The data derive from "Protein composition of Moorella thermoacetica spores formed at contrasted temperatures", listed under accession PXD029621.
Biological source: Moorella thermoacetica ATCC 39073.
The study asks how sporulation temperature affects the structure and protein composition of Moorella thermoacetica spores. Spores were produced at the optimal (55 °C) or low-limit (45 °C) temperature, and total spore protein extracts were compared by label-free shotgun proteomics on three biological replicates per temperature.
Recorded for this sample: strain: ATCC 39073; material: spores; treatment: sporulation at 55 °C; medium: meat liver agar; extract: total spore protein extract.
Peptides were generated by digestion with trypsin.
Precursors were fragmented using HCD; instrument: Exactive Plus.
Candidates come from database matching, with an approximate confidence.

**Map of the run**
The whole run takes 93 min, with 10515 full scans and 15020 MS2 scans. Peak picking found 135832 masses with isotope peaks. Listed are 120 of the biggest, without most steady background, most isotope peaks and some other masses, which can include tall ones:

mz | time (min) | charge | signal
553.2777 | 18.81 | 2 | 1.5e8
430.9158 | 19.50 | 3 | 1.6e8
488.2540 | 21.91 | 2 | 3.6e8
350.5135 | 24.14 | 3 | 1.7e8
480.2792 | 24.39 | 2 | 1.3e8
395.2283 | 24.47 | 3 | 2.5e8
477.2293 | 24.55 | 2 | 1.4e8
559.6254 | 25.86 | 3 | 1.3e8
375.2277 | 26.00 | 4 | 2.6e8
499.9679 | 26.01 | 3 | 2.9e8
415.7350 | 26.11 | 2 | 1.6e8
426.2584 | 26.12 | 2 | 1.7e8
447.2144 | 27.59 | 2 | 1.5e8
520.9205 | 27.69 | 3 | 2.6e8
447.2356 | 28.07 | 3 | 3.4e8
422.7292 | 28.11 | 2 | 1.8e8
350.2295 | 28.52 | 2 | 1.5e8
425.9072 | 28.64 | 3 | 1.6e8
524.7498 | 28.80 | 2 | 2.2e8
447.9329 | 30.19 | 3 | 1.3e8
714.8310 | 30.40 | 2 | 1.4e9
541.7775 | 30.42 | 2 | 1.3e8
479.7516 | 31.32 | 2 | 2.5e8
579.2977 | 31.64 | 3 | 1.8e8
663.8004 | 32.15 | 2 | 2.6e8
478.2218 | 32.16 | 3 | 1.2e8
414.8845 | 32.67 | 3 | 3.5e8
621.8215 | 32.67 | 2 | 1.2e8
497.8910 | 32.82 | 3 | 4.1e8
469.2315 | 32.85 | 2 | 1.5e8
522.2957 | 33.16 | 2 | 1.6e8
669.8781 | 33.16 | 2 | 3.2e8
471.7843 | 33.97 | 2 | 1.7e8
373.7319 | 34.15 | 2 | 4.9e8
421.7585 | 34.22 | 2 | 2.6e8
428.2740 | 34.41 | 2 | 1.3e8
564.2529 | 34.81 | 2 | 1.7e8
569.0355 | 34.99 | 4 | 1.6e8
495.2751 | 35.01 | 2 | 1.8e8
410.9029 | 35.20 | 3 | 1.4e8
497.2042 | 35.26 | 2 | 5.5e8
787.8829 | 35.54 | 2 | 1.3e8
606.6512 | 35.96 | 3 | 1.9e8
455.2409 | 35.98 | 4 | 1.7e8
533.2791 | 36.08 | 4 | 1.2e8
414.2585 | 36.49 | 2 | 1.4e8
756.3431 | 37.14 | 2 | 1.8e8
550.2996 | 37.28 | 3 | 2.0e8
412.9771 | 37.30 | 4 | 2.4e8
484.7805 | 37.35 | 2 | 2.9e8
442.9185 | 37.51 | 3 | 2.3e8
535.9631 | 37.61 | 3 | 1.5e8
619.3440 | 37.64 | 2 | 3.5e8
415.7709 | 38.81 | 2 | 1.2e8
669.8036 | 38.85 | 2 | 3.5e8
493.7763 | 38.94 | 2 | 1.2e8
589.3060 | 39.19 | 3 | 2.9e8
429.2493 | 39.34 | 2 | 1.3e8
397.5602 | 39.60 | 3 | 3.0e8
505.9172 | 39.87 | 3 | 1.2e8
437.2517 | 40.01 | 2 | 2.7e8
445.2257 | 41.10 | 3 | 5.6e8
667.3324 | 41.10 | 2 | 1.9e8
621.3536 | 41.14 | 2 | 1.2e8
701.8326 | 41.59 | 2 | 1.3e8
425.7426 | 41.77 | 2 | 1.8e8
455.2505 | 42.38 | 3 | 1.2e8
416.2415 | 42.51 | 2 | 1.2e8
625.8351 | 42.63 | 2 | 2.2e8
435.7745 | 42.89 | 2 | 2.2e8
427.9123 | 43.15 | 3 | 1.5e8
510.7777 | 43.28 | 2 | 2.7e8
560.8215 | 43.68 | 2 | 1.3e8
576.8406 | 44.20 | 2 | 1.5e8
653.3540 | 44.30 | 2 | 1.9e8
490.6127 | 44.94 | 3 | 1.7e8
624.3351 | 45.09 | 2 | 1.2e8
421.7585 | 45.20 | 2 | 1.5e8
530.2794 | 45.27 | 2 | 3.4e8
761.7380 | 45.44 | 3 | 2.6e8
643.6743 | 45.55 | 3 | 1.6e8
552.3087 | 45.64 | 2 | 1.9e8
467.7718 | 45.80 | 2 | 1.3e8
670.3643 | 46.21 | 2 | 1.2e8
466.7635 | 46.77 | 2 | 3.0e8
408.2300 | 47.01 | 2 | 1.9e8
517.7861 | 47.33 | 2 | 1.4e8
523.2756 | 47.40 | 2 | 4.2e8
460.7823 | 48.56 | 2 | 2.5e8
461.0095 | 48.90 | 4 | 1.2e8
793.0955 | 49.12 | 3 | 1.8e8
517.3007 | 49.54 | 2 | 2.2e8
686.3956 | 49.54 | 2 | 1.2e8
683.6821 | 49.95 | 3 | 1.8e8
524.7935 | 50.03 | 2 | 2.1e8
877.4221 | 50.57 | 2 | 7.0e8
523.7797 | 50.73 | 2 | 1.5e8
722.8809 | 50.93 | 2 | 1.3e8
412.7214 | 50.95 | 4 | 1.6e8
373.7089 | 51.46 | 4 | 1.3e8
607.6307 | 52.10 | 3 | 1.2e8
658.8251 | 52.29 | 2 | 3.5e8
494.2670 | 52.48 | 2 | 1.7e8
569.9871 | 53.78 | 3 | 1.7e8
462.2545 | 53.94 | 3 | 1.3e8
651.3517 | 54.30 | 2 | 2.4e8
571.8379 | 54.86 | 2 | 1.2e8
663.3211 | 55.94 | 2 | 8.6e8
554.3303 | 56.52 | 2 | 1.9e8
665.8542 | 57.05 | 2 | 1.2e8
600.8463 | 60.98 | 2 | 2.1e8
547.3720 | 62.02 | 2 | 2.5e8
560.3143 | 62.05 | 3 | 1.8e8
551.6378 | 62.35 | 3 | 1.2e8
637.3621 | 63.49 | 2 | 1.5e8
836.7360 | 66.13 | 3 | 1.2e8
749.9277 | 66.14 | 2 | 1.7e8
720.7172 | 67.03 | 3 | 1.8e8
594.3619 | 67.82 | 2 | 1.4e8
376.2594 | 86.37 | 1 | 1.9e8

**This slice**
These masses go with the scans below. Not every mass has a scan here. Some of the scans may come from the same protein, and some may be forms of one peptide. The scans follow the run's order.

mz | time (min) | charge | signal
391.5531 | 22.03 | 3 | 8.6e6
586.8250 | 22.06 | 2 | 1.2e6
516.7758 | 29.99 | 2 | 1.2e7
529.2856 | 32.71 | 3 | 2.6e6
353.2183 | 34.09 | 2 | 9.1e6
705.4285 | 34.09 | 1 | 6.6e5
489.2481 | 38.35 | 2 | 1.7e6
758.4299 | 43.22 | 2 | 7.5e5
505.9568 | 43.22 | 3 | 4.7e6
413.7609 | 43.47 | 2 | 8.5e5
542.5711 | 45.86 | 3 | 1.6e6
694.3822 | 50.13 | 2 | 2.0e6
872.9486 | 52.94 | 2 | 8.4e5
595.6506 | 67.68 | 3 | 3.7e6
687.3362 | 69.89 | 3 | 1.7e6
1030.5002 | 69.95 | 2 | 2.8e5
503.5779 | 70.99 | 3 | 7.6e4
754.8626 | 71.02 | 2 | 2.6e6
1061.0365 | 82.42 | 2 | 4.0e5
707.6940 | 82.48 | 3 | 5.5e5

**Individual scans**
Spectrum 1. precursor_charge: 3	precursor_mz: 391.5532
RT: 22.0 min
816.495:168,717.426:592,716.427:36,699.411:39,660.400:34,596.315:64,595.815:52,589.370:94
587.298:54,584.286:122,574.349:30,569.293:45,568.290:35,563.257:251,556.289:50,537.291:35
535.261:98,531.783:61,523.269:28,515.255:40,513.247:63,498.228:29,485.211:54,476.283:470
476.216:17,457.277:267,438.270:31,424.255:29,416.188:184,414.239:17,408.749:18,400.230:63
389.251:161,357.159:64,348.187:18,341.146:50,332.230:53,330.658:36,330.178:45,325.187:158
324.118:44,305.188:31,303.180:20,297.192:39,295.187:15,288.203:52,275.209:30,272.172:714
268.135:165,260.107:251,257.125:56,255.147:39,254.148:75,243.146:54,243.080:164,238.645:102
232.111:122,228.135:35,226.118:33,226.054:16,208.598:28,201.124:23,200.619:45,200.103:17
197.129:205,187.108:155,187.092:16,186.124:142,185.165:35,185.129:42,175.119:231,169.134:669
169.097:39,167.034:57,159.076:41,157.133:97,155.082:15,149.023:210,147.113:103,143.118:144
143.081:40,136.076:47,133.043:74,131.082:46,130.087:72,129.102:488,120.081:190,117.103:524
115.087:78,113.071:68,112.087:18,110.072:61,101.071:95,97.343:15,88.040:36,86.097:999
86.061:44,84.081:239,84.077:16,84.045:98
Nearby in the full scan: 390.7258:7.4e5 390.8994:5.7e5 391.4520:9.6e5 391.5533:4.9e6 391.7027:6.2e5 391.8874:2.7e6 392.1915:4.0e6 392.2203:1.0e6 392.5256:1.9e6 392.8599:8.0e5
Suggested sequence: VC(cam)PVGAISGGKK - very high
From: NAD(P)-dependent iron-only hydrogenase diaphorase component flavoprotein (Moth_1718, Q2RHR9)
Assigned peaks: 86.10 Imm-L/I | 717.43 y8 | 129.10 y1-H2O | 476.28 y5 | 457.28 y10++ | 260.11 b2 | 84.08 Imm-K-NH3 | 816.50 y9 | 389.25 y4 | 325.19 internal PVGA | 232.11 a2 | 584.29 b6 | 147.11 y1 | 238.65 y5++ | 589.37 y6 | 254.15 internal PVG | 133.04 Imm-C(cam) | 130.09 y1-NH3 | 357.16 b3 | 513.25 b5 | 243.15 internal GGK | 332.23 y3 | 556.29 a6 | 330.18 internal SGGK | 699.41 y8-H2O | 228.14 internal VGA | 537.29 y11++ | 660.40 y7 | 305.19 y10+++ | 438.27 internal PVGAI | 275.21 y2 | 408.75 y9++ | 295.19 y6++

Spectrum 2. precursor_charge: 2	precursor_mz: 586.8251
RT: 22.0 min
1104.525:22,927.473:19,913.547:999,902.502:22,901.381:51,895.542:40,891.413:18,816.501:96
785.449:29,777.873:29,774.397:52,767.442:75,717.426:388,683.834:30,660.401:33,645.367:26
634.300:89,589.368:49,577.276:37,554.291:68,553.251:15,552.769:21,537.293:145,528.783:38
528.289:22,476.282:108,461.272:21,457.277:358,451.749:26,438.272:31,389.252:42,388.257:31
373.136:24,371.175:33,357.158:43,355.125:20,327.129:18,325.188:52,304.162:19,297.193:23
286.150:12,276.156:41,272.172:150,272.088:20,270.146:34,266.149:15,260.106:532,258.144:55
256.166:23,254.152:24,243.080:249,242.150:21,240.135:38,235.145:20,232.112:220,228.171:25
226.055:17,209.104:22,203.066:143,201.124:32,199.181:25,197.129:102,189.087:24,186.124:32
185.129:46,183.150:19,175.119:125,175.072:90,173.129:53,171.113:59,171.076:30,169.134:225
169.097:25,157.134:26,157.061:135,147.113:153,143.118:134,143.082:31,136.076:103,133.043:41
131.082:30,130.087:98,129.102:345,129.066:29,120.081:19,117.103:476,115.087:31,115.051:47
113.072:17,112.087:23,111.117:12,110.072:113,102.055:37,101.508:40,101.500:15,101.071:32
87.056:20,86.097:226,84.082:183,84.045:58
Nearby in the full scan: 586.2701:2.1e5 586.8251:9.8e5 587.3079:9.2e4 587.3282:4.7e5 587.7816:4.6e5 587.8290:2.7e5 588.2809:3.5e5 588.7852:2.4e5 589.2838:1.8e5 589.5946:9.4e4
The same neutral mass as scan 1, in a different charge state and at about the same time. The peaks in common include that scan's y4, y5, y6, y7, y8, y9, y10++ and y11++.
Suggested sequence: VC(cam)PVGAISGGKK - very high
From: NAD(P)-dependent iron-only hydrogenase diaphorase component flavoprotein (Moth_1718, Q2RHR9)
Assigned peaks: 913.55 y10 | 260.11 b2 | 717.43 y8 | 457.28 y10++ | 129.10 y1-H2O | 86.10 Imm-L/I | 169.13 internal PV-CO | 232.11 a2 | 84.08 Imm-K-NH3 | 147.11 y1 | 537.29 y11++ | 476.28 y5 | 197.13 internal PV | 130.09 y1-NH3 | 816.50 y9 | 258.14 internal ISG | 173.13 internal IS-CO | 325.19 internal PVGA | 589.37 y6 | 115.05 internal GG | 185.13 internal AI | 357.16 b3 | 389.25 y4 | 133.04 Imm-C(cam) | 895.54 y10-H2O | 240.14 internal ISG-H2O | 528.78 y11-NH3++ | 660.40 y7 | 186.12 internal GK | 101.07 internal GA-CO | 201.12 internal IS | 438.27 internal PVGAI | 129.07 internal GA | 157.13 internal AI-CO | 254.15 internal PVG | 528.29 y11-H2O++ | 242.15 internal GAI | 87.06 internal GG-CO

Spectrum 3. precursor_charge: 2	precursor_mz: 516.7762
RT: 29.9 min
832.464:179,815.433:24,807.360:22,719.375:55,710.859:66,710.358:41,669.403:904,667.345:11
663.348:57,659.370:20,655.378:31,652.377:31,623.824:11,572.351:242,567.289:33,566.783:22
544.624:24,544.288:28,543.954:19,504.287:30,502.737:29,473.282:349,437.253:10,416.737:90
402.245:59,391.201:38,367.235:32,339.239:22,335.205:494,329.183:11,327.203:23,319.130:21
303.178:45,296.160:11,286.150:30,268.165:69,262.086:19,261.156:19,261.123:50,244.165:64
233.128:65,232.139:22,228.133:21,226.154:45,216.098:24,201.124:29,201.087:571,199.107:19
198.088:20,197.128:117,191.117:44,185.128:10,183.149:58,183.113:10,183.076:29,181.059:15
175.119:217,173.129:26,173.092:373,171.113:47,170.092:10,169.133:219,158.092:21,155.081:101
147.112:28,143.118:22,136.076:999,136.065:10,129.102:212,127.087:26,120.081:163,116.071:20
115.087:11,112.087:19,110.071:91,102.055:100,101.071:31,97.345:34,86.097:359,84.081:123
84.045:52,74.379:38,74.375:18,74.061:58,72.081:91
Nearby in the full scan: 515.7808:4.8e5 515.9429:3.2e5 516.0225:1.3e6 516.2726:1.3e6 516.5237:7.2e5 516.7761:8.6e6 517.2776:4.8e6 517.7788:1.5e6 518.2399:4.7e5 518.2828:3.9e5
Suggested sequence: AEYPVAVQR - very high
From: NAD(P)-dependent iron-only hydrogenase diaphorase component flavoprotein (Moth_1718, Q2RHR9)
Assigned peaks: 136.08 Imm-Y | 669.40 y6 | 201.09 b2 | 335.21 y6++ | 173.09 a2 | 473.28 y4 | 572.35 y5 | 169.13 internal PV-CO | 175.12 y1 | 832.46 y7 | 197.13 internal PV | 102.06 Imm-E | 72.08 Imm-V | 416.74 y7++ | 268.17 internal PVA | 233.13 internal YP-CO | 402.25 y3 | 84.05 Imm-E-H2O | 261.12 internal YP | 171.11 internal VA | 303.18 y2 | 367.24 internal PVAV | 652.38 y6-NH3 | 101.07 Imm-Q | 286.15 y2-NH3 | 183.08 b2-H2O | 815.43 y7-NH3 | 143.12 internal VA-CO | 158.09 y1-NH3 | 228.13 internal VQ | 112.09 Imm-R-NH3

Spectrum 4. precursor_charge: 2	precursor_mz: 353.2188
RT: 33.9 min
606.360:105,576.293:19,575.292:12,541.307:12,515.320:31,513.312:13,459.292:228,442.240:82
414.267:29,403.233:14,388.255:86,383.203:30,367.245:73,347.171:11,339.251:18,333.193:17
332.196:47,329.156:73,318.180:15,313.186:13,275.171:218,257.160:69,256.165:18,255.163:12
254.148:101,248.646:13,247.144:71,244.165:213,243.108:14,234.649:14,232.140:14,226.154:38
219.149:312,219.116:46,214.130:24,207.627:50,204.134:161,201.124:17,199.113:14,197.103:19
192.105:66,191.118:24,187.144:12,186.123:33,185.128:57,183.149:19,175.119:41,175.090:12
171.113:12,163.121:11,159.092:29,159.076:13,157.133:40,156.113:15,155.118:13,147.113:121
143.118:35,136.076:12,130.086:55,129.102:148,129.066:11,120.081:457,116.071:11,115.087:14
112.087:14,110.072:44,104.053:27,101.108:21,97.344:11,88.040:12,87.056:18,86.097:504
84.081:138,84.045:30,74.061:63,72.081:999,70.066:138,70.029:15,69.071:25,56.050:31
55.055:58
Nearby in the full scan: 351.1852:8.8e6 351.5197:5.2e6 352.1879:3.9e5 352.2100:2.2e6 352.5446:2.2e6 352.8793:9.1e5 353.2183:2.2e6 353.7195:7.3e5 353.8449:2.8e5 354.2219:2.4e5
Suggested sequence: VFALAGK - very high
From: NAD(P)-dependent iron-only hydrogenase diaphorase component flavoprotein (Moth_1718, Q2RHR9)
Assigned peaks: 72.08 Imm-V | 86.10 Imm-L/I | 120.08 Imm-F | 219.15 a2 | 459.29 y5 | 275.17 y3 | 204.13 y2 | 129.10 y1-H2O | 84.08 Imm-K-NH3 | 147.11 y1 | 606.36 y6 | 388.26 y4 | 247.14 b2 | 257.16 y3-H2O | 185.13 internal AL | 130.09 y1-NH3 | 332.20 internal FAL | 157.13 internal AL-CO | 186.12 y2-H2O | 101.11 Imm-K | 256.17 internal ALA | 318.18 b3 | 403.23 internal FALA | 313.19 internal ALAG | 541.31 b6-H2O | 129.07 internal AG

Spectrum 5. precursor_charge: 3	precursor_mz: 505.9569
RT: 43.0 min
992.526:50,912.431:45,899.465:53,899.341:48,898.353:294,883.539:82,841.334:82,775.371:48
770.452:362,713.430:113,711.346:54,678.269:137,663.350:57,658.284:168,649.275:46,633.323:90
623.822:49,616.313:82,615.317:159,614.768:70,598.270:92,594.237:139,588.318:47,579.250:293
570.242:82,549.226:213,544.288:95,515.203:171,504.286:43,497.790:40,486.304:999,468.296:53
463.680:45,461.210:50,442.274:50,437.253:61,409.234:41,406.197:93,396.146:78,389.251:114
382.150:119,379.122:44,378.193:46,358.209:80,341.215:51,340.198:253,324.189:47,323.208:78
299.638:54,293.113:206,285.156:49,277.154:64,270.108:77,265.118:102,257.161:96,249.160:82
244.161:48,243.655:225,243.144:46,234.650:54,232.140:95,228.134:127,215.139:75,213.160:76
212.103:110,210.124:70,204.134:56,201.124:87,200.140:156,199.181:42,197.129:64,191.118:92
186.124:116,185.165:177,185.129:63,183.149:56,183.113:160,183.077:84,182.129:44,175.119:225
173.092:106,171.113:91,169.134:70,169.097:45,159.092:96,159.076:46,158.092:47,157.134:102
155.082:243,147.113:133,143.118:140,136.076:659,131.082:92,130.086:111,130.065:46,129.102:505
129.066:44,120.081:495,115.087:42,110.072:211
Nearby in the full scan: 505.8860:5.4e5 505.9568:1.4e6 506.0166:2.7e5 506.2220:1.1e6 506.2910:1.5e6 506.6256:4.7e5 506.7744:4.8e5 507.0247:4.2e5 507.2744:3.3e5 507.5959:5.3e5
Suggested sequence: QVIYEIGGGIPGGKK - very high
From: NAD(P)-dependent iron-only hydrogenase diaphorase component flavoprotein (Moth_1718, Q2RHR9)
Assigned peaks: 486.30 y5 | 136.08 Imm-Y | 129.10 y1-H2O | 770.45 y9 | 340.20 internal PGGK | 243.66 y5++ | 615.32 b5-H2O | 200.14 a2 | 147.11 y1 | 228.13 b2 | 389.25 y4 | 713.43 y8 | 130.09 y1-NH3 | 212.10 internal PGG | 406.20 internal IYE | 633.32 b5 | 883.54 y10 | 323.21 b3-H2O | 210.12 b2-H2O | 899.47 b9-H2O | 341.22 b3 | 442.27 y10++ | 285.16 internal IGGG | 588.32 y12++ | 324.19 b3-NH3 | 243.14 internal GGK | 504.29 b4 | 497.79 y11-H2O++

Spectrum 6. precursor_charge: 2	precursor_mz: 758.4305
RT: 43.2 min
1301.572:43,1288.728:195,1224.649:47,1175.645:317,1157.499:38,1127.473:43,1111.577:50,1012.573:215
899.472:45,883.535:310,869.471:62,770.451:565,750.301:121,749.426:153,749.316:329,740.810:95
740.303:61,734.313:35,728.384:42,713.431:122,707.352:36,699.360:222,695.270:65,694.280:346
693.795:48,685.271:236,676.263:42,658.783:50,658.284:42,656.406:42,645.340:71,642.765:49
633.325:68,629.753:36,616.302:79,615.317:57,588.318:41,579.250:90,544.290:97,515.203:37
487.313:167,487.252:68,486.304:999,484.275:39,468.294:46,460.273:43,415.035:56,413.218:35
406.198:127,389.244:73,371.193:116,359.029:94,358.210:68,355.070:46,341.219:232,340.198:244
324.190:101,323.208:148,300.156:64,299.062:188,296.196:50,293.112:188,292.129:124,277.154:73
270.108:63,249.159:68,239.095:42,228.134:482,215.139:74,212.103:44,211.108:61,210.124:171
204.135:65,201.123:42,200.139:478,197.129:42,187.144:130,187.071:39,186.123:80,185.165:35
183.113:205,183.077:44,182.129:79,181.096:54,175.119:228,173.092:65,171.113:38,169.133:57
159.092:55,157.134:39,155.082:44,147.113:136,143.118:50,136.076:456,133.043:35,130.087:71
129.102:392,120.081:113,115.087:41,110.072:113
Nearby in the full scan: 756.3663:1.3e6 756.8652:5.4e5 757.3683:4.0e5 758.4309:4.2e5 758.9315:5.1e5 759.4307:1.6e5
Same neutral mass as scan 5, in a different charge state and at about the same time. Recurring here: scan 5's b2, b3, b5, y1, y5, y8, y9 and y10.
Suggested sequence: QVIYEIGGGIPGGKK - very high
From: NAD(P)-dependent iron-only hydrogenase diaphorase component flavoprotein (Moth_1718, Q2RHR9)
Assigned peaks: 486.30 y5 | 770.45 y9 | 228.13 b2 | 200.14 a2 | 136.08 Imm-Y | 129.10 y1-H2O | 1175.65 y12 | 883.54 y10 | 340.20 internal PGGK | 341.22 b3 | 1012.57 y11 | 1288.73 y13 | 293.11 internal YE | 210.12 b2-H2O | 749.43 prec-H2O++ | 323.21 b3-H2O | 147.11 y1 | 406.20 internal IYE | 713.43 y8 | 324.19 b3-NH3 | 186.12 internal GK | 616.30 b5-NH3 | 277.15 internal IY | 130.09 y1-NH3 | 249.16 internal IY-CO | 633.33 b5 | 487.25 b4-NH3 | 300.16 internal EIG | 211.11 b2-NH3 | 615.32 b5-H2O | 143.12 internal IG-CO | 212.10 internal PGG | 155.08 internal PG | 656.41 y7 | 171.11 internal IG

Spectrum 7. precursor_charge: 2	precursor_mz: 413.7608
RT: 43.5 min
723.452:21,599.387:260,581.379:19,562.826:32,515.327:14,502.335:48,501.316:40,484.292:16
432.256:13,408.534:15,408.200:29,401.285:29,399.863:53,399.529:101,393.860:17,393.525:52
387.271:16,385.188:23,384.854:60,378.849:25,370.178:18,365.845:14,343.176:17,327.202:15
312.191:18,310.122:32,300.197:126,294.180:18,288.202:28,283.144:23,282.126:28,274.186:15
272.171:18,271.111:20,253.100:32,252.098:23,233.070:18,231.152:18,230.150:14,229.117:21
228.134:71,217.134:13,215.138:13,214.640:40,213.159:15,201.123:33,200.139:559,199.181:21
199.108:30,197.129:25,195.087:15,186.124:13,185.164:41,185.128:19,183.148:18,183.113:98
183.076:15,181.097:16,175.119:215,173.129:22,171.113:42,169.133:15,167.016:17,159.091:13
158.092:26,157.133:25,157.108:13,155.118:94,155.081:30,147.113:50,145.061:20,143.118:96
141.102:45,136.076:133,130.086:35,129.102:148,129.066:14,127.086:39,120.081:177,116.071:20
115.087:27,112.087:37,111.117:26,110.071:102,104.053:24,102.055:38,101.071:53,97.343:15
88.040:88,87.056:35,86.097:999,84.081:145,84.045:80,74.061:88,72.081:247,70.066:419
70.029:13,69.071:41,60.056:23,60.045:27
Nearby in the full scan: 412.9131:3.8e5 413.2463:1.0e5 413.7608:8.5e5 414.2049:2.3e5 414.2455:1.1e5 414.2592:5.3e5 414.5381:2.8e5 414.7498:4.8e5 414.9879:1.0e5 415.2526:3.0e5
Suggested sequence: NIPTIIR - high
From: NAD(P)-dependent iron-only hydrogenase diaphorase component flavoprotein (Moth_1718, Q2RHR9)
Assigned peaks: 86.10 Imm-L/I | 200.14 a2 | 70.07 Imm-P | 599.39 y5 | 175.12 y1 | 300.20 y5++ | 74.06 Imm-T | 228.13 b2 | 502.34 y4 | 171.11 internal PT-CO | 112.09 Imm-R-NH3 | 87.06 a1 | 199.11 internal PT | 401.29 y3 | 288.20 y2 | 158.09 y1-NH3 | 197.13 internal TI-H2O | 581.38 y5-H2O | 294.18 internal IPT-H2O | 312.19 internal IPT | 181.10 internal PT-H2O | 157.11 y1-H2O | 215.14 internal TI

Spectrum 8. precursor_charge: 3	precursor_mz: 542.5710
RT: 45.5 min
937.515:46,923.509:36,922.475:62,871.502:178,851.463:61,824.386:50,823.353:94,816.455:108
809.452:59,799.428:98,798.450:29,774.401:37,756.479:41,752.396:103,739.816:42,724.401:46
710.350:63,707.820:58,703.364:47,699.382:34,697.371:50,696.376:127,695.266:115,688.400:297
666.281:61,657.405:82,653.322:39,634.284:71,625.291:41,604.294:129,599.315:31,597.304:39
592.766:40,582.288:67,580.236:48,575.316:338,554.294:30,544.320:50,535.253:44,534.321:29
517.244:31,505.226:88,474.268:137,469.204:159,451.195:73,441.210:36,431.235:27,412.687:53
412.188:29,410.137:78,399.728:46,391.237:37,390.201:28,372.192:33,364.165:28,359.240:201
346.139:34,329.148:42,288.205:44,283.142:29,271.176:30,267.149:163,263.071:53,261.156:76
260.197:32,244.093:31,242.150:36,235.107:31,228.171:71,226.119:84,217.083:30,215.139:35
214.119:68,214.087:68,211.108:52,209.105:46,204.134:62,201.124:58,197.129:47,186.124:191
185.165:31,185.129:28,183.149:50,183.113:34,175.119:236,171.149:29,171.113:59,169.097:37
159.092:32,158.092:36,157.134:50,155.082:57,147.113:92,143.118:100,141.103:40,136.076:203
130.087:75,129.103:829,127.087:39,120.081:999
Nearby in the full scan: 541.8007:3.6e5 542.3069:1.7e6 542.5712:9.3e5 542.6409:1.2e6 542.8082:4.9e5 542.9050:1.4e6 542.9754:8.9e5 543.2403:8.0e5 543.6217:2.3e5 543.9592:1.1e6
Suggested sequence: FFM(ox)DFVKDESC(cam)GK - very high
From: NAD(P)-dependent iron-only hydrogenase diaphorase component flavoprotein (Moth_1718, Q2RHR9)
Assigned peaks: 120.08 Imm-F | 129.10 y1-H2O | 186.12 y2-H2O | 267.15 a2 | 695.27 y6 | 823.35 y7 | 147.11 y1 | 410.14 internal FM(ox)D | 130.09 y1-NH3 | 451.20 y4 | 634.28 y11-CH4SO++ | 204.13 y2 | 666.28 y11++ | 707.82 y12-CH4SO++ | 580.24 y5 | 535.25 y9++ | 739.82 y12++ | 592.77 y10++ | 412.19 y7++ | 364.17 y3
Probably co-isolated: VKPGAGGEIQLTDALR [z=3] - 175.12 y1 | 228.17 b2 | 288.21 y2 | 359.24 y3 | 474.27 y4 | 575.32 y5 | 688.40 y6 | 809.45 b9 | 816.46 y7 | 937.52 b10

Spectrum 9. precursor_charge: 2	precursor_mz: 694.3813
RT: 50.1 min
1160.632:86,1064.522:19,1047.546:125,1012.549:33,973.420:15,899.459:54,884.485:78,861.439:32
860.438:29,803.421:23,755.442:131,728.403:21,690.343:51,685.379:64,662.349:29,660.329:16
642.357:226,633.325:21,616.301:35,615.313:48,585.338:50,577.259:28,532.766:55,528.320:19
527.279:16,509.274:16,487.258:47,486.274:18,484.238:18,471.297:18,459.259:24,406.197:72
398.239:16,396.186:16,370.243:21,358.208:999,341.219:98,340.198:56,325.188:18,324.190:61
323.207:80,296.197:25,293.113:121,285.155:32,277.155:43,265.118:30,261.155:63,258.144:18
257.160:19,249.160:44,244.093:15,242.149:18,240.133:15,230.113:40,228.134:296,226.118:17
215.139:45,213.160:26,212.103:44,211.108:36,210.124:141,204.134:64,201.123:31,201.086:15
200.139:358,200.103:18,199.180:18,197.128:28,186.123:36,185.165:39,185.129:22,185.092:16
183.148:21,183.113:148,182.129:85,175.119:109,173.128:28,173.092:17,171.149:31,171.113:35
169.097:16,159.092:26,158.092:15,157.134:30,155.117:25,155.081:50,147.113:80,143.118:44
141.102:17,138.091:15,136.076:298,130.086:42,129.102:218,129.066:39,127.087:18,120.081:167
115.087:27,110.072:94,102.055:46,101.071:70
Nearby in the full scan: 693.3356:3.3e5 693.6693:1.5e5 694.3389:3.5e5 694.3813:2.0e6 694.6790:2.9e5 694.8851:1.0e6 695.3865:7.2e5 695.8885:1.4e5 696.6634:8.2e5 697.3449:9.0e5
Compared with scan 6, this peptide measures about 128.10 Da lighter. Shared peaks include that scan's b2, b3, b5 and y1. Shifted by that mass: scan 6's y5 to 358.21 (y4 here), y8 to 585.34 (y7 here), y9 to 642.36 (y8 here), y10 to 755.44 (y9 here), y11 to 884.49 (y10 here).
Suggested sequence: QVIYEIGGGIPGGK - very high
From: NAD(P)-dependent iron-only hydrogenase diaphorase component flavoprotein (Moth_1718, Q2RHR9)
Assigned peaks: 358.21 y4 | 200.14 a2 | 136.08 Imm-Y | 228.13 b2 | 642.36 y8 | 129.10 y1-H2O | 210.12 b2-H2O | 755.44 y9 | 1047.55 y11 | 293.11 internal YE | 341.22 b3 | 1160.63 y12 | 323.21 b3-H2O | 147.11 y1 | 884.49 y10 | 406.20 internal IYE | 101.07 a1 | 685.38 prec-H2O++ | 204.13 y2 | 261.16 y3 | 324.19 b3-NH3 | 340.20 y4-H2O | 899.46 b9-H2O | 585.34 y7 | 155.08 internal PG | 615.31 b5-H2O | 487.26 b4-NH3 | 102.06 Imm-E | 143.12 internal IG-CO | 249.16 internal IY-CO | 212.10 internal PGG | 277.16 internal IY | 130.09 y1-NH3 | 185.17 internal VI-CO | 211.11 b2-NH3 | 186.12 y2-H2O | 616.30 b5-NH3 | 171.11 internal IG | 1012.55 b10-H2O | 285.16 internal IGGG | 265.12 internal YE-CO | 213.16 internal VI | 728.40 b6-H2O | 633.33 b5 | 486.27 b4-H2O | 127.09 internal PG-CO | 325.19 internal GGIP | 471.30 y5

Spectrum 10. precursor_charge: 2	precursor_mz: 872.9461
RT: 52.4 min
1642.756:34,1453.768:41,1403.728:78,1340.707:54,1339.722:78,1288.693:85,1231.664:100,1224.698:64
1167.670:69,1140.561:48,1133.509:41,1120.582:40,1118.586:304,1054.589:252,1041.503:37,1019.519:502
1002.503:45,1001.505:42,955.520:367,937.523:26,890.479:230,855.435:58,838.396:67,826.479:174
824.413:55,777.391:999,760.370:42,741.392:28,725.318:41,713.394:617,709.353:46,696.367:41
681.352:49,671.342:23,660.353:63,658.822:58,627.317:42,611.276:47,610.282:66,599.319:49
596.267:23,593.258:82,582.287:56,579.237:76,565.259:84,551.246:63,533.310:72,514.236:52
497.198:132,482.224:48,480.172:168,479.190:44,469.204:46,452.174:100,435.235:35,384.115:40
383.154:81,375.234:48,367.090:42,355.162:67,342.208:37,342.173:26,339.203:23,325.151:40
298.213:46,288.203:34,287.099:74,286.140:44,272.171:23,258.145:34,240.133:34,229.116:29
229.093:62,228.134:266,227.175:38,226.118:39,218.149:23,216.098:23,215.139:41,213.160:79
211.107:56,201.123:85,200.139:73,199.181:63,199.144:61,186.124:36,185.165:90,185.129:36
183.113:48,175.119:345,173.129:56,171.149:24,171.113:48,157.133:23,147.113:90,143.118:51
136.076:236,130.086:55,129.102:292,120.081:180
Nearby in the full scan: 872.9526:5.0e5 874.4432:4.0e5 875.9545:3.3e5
Suggested sequence: INNN(deam)GLVEIPM(ox)GTSLR - high / INNN(deam)GLVEIP(ox)MGTSLR - very low
From: NAD(P)-dependent iron-only hydrogenase diaphorase component flavoprotein (Moth_1718, Q2RHR9)
Assigned peaks (top candidate): 777.39 y7 | 713.39 y7-CH4SO | 1019.52 y9 | 955.52 y9-CH4SO | 175.12 y1 | 1118.59 y10 | 228.13 b2 | 1054.59 y10-CH4SO | 890.48 y8 | 826.48 y8-CH4SO | 497.20 b5-NH3 | 1231.66 y11 | 185.17 internal LV-CO | 201.12 internal SL | 1288.69 y12 | 213.16 internal LV | 1339.72 y13-CH4SO | 1403.73 y13 | 287.10 internal NN(deam)G | 200.14 a2 | 533.31 y5 | 1167.67 y11-CH4SO | 838.40 b8-NH3 | 610.28 b6-NH3 | 1224.70 y12-CH4SO | 229.09 internal NN | 855.44 b8 | 211.11 b2-NH3 | 173.13 internal SL-CO | 514.24 b5 | 143.12 internal GL-CO | 599.32 a6 | 375.23 y3 | 171.11 internal GL | 183.11 internal SL-H2O | 709.35 b7-NH3 | 1002.50 y9-NH3 | 286.14 internal N(deam)GL | 1001.51 y9-H2O | 627.32 b6 | 760.37 y7-NH3 | 1453.77 y14-CH4SO | 325.15 b3-NH3 | 288.20 y2 | 229.12 internal VE | 342.17 b3

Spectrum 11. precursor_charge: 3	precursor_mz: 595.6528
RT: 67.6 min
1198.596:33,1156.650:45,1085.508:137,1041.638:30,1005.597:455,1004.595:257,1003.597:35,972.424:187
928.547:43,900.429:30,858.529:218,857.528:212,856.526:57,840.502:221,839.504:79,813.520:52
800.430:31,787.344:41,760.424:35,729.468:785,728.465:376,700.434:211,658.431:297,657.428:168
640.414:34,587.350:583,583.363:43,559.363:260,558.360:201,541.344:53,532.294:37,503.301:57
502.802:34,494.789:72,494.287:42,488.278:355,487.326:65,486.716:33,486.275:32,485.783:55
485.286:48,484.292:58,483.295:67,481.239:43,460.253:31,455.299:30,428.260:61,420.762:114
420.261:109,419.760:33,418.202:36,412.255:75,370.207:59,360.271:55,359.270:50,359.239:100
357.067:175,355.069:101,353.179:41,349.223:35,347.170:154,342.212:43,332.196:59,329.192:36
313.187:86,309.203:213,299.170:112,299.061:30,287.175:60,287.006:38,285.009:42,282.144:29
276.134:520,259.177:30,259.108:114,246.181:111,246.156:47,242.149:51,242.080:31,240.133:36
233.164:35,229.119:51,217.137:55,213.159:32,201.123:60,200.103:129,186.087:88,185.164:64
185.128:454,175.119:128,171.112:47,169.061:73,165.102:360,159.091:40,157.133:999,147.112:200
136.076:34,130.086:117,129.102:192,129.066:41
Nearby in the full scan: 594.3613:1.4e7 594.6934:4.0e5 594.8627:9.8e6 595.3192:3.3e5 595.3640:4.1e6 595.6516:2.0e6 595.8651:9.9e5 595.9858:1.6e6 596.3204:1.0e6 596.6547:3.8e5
Suggested sequence: GQGEEKDLDLLVELAR - very high
From: NAD(P)-dependent iron-only hydrogenase diaphorase component flavoprotein (Moth_1718, Q2RHR9)
Assigned peaks: 587.35 y5 | 488.28 y4 | 700.43 y6 | 972.42 b9 | 1085.51 b10 | 175.12 y1 | 359.24 y3 | 186.09 b2 | 169.06 b2-NH3 | 813.52 y7 | 246.16 y2 | 1156.65 y10 | 928.55 y8 | 342.21 y3-NH3 | 486.72 b9++ | 1198.60 b11 | 800.43 y14++ | 1041.64 y9
Probably co-isolated: AIFQAVAQLVK [z=2] - 147.11 y1 | 185.13 b2 | 246.18 y2 | 332.20 b3 | 460.25 b4 | 487.33 y4 | 558.36 y5 | 657.43 y6 | 728.47 y7 | 856.53 y8 | 1003.60 y9

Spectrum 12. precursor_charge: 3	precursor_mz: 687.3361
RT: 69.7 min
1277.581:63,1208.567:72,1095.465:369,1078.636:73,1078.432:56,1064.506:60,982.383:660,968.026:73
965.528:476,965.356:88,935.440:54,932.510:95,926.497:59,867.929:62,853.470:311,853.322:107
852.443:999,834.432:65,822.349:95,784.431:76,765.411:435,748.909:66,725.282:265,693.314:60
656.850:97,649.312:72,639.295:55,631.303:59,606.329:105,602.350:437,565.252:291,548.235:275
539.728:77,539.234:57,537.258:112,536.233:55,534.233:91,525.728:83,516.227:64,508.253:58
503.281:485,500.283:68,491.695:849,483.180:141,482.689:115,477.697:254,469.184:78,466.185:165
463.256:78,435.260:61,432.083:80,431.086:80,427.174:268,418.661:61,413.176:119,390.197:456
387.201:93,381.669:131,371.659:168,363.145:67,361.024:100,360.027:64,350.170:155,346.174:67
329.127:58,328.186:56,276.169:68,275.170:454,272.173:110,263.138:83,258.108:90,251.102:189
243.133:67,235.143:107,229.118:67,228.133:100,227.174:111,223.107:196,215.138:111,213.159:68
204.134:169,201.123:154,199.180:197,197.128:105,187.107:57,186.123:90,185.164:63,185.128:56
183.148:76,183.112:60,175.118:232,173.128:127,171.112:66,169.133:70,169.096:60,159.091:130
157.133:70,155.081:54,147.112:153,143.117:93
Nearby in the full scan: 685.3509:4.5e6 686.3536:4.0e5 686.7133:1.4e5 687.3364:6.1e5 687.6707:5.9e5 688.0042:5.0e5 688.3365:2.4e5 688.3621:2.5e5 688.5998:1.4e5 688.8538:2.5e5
Suggested sequence: C(cam)PAHVC(cam)QELLSYVIDAGK - very high
From: NAD(P)-dependent iron-only hydrogenase diaphorase component flavoprotein (Moth_1718, Q2RHR9)
Assigned peaks: 852.44 y8 | 491.70 b8++ | 982.38 b8 | 503.28 y5 | 965.53 y9 | 390.20 y4 | 275.17 y3 | 602.35 y6 | 765.41 y7 | 1095.47 b9 | 565.25 b5 | 548.24 b9++ | 427.17 b7++ | 725.28 b6 | 199.18 internal LL-CO | 223.11 internal SY-CO | 251.10 internal SY | 204.13 y2 | 466.19 b4 | 350.17 internal SYV | 201.12 internal LS | 147.11 y1 | 483.18 b8-NH3++ | 173.13 internal LS-CO | 482.69 b8-H2O++ | 537.26 a5 | 227.17 internal LL | 215.14 internal EL-CO | 235.14 internal YV-CO | 186.12 y2-H2O | 258.11 internal QE | 965.36 b8-NH3 | 263.14 internal YV | 463.26 internal LSYV | 539.73 b9-NH3++ | 213.16 internal VI | 243.13 internal EL | 363.15 b6++ | 229.12 internal ID | 834.43 y8-H2O | 185.16 internal VI-CO | 1277.58 b11-H2O | 418.66 b7-NH3++ | 169.10 internal PA | 693.31 internal PAHVC(cam)Q | 183.11 internal LS-H2O | 329.13 b3 | 187.11 y2-NH3 | 539.23 b9-H2O++ | 328.19 internal VID | 1078.43 b9-NH3 | 639.30 b11-H2O++

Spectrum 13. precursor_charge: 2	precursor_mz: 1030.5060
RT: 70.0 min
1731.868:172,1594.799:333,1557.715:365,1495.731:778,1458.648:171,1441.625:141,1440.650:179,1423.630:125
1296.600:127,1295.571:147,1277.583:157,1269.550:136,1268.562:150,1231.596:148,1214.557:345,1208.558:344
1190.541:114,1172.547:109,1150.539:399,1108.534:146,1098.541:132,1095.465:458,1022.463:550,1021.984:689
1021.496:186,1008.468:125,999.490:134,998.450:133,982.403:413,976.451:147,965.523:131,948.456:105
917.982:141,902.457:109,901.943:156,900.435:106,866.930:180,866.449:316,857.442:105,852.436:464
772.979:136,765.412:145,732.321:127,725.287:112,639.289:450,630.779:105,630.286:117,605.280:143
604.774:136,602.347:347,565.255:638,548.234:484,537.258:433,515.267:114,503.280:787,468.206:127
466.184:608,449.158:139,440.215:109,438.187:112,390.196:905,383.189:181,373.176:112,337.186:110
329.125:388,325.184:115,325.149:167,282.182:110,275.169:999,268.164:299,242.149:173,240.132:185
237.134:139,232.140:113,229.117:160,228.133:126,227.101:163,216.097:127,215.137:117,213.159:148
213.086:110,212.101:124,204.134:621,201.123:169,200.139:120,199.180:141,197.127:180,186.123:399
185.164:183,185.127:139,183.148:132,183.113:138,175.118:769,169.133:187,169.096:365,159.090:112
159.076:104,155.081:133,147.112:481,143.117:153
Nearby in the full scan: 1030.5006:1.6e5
Same neutral mass as scan 12, at another charge and at about the same time. Shared peaks include scan 12's y2, y3, y4, y5, y6, y7, y8 and y9.
Suggested sequence: C(cam)PAHVC(cam)QELLSYVIDAGK - high
From: NAD(P)-dependent iron-only hydrogenase diaphorase component flavoprotein (Moth_1718, Q2RHR9)
Assigned peaks: 275.17 y3 | 390.20 y4 | 503.28 y5 | 1495.73 y13 | 1021.98 prec-NH3++ | 565.26 b5 | 204.13 y2 | 466.18 b4 | 548.23 b9++ | 147.11 y1 | 852.44 y8 | 1095.47 b9 | 639.29 b11-H2O++ | 537.26 a5 | 982.40 b8 | 186.12 y2-H2O | 329.13 b3 | 169.10 internal PA | 1557.72 b13 | 602.35 y6 | 1208.56 b10 | 1594.80 y14 | 866.45 y15++ | 1021.50 prec-H2O++ | 185.16 internal VI-CO | 1440.65 b12-H2O | 1731.87 y15 | 1458.65 b12 | 201.12 internal LS | 229.12 internal ID | 1277.58 b11-H2O | 901.94 y16++ | 213.16 internal VI | 1295.57 b11 | 765.41 y7 | 605.28 b10++ M+1 | 1441.63 b12-NH3 | 237.13 internal HV | 183.11 internal LS-H2O | 604.77 b10++ | 965.52 y9 | 1190.54 b10-H2O | 373.18 y4-NH3 | 725.29 b6 | 438.19 a4 | 857.44 y15-H2O++ | 948.46 b17-H2O++

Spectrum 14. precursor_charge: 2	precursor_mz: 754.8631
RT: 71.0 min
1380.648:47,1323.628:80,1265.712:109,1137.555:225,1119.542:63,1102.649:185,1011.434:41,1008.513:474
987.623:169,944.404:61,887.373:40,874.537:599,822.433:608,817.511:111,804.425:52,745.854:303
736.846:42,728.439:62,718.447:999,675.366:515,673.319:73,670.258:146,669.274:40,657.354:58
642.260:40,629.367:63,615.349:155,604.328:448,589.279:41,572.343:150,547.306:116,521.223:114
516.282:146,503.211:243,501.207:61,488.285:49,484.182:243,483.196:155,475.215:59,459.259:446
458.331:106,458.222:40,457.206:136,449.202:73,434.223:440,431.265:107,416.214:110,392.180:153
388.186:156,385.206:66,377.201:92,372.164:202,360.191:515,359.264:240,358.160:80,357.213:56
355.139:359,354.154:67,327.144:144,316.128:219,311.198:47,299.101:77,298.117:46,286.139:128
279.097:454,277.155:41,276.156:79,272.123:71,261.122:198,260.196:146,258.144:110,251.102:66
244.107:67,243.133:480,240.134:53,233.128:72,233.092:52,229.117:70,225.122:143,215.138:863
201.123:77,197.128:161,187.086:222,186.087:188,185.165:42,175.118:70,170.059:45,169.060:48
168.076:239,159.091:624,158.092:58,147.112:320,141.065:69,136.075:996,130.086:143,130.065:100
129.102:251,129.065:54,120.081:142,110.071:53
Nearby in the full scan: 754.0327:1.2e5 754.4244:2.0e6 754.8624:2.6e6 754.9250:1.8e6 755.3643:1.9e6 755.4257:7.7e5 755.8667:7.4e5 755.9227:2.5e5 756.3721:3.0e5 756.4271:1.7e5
Suggested sequence: QGWEWFAGIGTEK - very high
From: NAD(P)-dependent iron-only hydrogenase diaphorase component flavoprotein (Moth_1718, Q2RHR9)
Assigned peaks: 159.09 Imm-W | 822.43 y8 | 675.37 y7 | 1008.51 y9 | 604.33 y6 | 434.22 y4 | 355.14 b3-NH3 | 147.11 y1 | 745.85 prec-H2O++ | 129.10 y1-H2O | 484.18 b4-NH3 | 168.08 b2-H2O | 1137.56 y10 | 372.16 b3 | 186.09 b2 | 483.20 b4-H2O | 670.26 b5-NH3 | 130.09 y1-NH3 | 120.08 Imm-F | 547.31 y5 | 258.14 y2-H2O | 416.21 y4-H2O | 377.20 y3 | 1323.63 y11 | 276.16 y2 | 354.15 b3-H2O | 1119.54 y10-H2O | 501.21 b4 | 944.40 b8-H2O | 158.09 a2 | 657.35 y7-H2O | 804.43 y8-H2O | 169.06 b2-NH3 | 1380.65 y12 | 887.37 b7-H2O | 669.27 b5-H2O
Probably co-isolated: ELYDLGVPYVVIK [z=2] - 243.13 b2 | 260.20 y2 | 359.26 y3 | 458.33 y4 | 521.22 b4 | 718.45 y6 | 817.51 y7 | 874.54 y8 | 987.62 y9 | 1102.65 y10 | 1265.71 y11

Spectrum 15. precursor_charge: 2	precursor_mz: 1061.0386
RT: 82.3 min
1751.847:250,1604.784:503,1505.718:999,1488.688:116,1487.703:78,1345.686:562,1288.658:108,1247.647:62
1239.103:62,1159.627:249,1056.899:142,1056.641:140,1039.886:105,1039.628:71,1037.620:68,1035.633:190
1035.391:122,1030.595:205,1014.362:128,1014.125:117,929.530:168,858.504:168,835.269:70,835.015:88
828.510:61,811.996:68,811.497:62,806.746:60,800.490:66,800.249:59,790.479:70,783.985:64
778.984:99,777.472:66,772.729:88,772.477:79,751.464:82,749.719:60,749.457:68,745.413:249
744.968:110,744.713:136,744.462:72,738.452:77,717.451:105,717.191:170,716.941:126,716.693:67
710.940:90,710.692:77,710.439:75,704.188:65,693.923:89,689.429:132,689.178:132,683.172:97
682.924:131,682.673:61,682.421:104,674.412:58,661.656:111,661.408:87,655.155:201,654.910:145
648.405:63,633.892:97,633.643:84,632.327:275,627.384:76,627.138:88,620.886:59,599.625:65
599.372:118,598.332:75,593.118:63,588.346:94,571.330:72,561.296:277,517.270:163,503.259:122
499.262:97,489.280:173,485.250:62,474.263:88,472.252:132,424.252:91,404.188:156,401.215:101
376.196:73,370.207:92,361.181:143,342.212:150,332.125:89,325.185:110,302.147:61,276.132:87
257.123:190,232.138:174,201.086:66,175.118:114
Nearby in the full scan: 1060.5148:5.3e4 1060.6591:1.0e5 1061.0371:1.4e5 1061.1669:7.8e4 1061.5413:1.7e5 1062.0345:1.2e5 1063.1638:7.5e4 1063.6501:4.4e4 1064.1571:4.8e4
Suggested sequence: LGAGAFVC(cam)GEETALLASIEGR - very high
From: NAD(P)-dependent iron-only hydrogenase diaphorase component flavoprotein (Moth_1718, Q2RHR9)
Assigned peaks: 1505.72 y14 | 1345.69 y13 | 1604.78 y15 | 561.30 y5 | 632.33 y6 | 1751.85 y16 | 1159.63 y11 | 745.41 y7 | 1030.60 y10 | 257.12 internal GAGA | 232.14 y2 | 489.28 a6 | 858.50 y8 | 929.53 y9 | 517.27 b6 | 342.21 a5 | 361.18 y3 | 1488.69 y14-NH3 | 175.12 y1 | 1288.66 y12 | 499.26 b6-H2O | 370.21 b5 | 474.26 y4 | 276.13 internal GAF | 1487.70 y14-H2O | 598.33 b7-H2O

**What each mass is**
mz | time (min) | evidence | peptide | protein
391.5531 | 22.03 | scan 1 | VC(cam)PVGAISGGKK | NAD(P)-dependent iron-only hydrogenase diaphorase component flavoprotein (Q2RHR9)
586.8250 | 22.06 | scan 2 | VC(cam)PVGAISGGKK | NAD(P)-dependent iron-only hydrogenase diaphorase component flavoprotein (Q2RHR9)
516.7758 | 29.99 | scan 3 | AEYPVAVQR | NAD(P)-dependent iron-only hydrogenase diaphorase component flavoprotein (Q2RHR9)
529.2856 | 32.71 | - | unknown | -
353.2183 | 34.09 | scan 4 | VFALAGK | NAD(P)-dependent iron-only hydrogenase diaphorase component flavoprotein (Q2RHR9)
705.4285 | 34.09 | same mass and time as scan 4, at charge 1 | VFALAGK | NAD(P)-dependent iron-only hydrogenase diaphorase component flavoprotein (Q2RHR9)
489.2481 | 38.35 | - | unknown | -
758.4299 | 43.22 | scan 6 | QVIYEIGGGIPGGKK | NAD(P)-dependent iron-only hydrogenase diaphorase component flavoprotein (Q2RHR9)
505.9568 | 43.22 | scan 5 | QVIYEIGGGIPGGKK | NAD(P)-dependent iron-only hydrogenase diaphorase component flavoprotein (Q2RHR9)
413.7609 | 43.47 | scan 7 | NIPTIIR | NAD(P)-dependent iron-only hydrogenase diaphorase component flavoprotein (Q2RHR9)
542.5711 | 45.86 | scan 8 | FFM(ox)DFVKDESC(cam)GK | NAD(P)-dependent iron-only hydrogenase diaphorase component flavoprotein (Q2RHR9)
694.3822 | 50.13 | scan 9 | QVIYEIGGGIPGGK | NAD(P)-dependent iron-only hydrogenase diaphorase component flavoprotein (Q2RHR9)
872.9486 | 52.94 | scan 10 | INNN(deam)GLVEIPM(ox)GTSLR (site uncertain) | NAD(P)-dependent iron-only hydrogenase diaphorase component flavoprotein (Q2RHR9)
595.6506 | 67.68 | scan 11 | GQGEEKDLDLLVELAR | NAD(P)-dependent iron-only hydrogenase diaphorase component flavoprotein (Q2RHR9)
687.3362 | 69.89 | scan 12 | C(cam)PAHVC(cam)QELLSYVIDAGK | NAD(P)-dependent iron-only hydrogenase diaphorase component flavoprotein (Q2RHR9)
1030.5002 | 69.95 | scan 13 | C(cam)PAHVC(cam)QELLSYVIDAGK | NAD(P)-dependent iron-only hydrogenase diaphorase component flavoprotein (Q2RHR9)
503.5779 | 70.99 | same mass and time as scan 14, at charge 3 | QGWEWFAGIGTEK | NAD(P)-dependent iron-only hydrogenase diaphorase component flavoprotein (Q2RHR9)
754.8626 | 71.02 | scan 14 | QGWEWFAGIGTEK | NAD(P)-dependent iron-only hydrogenase diaphorase component flavoprotein (Q2RHR9)
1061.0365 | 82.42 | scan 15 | LGAGAFVC(cam)GEETALLASIEGR | NAD(P)-dependent iron-only hydrogenase diaphorase component flavoprotein (Q2RHR9)
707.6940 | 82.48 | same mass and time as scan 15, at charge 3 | LGAGAFVC(cam)GEETALLASIEGR | NAD(P)-dependent iron-only hydrogenase diaphorase component flavoprotein (Q2RHR9)

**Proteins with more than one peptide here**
- Scans 1, 2, 3, 4, 5, 6, 7, 8, 9, 10, 11, 12, 13, 14 and 15: 12 peptides of NAD(P)-dependent iron-only hydrogenase diaphorase component flavoprotein (Moth_1718, Q2RHR9). These scans cover residues 260-268, 299-319, 350-369, 375-412, 467-479, 500-515, 553-570 and 580-591 of its 619 residues.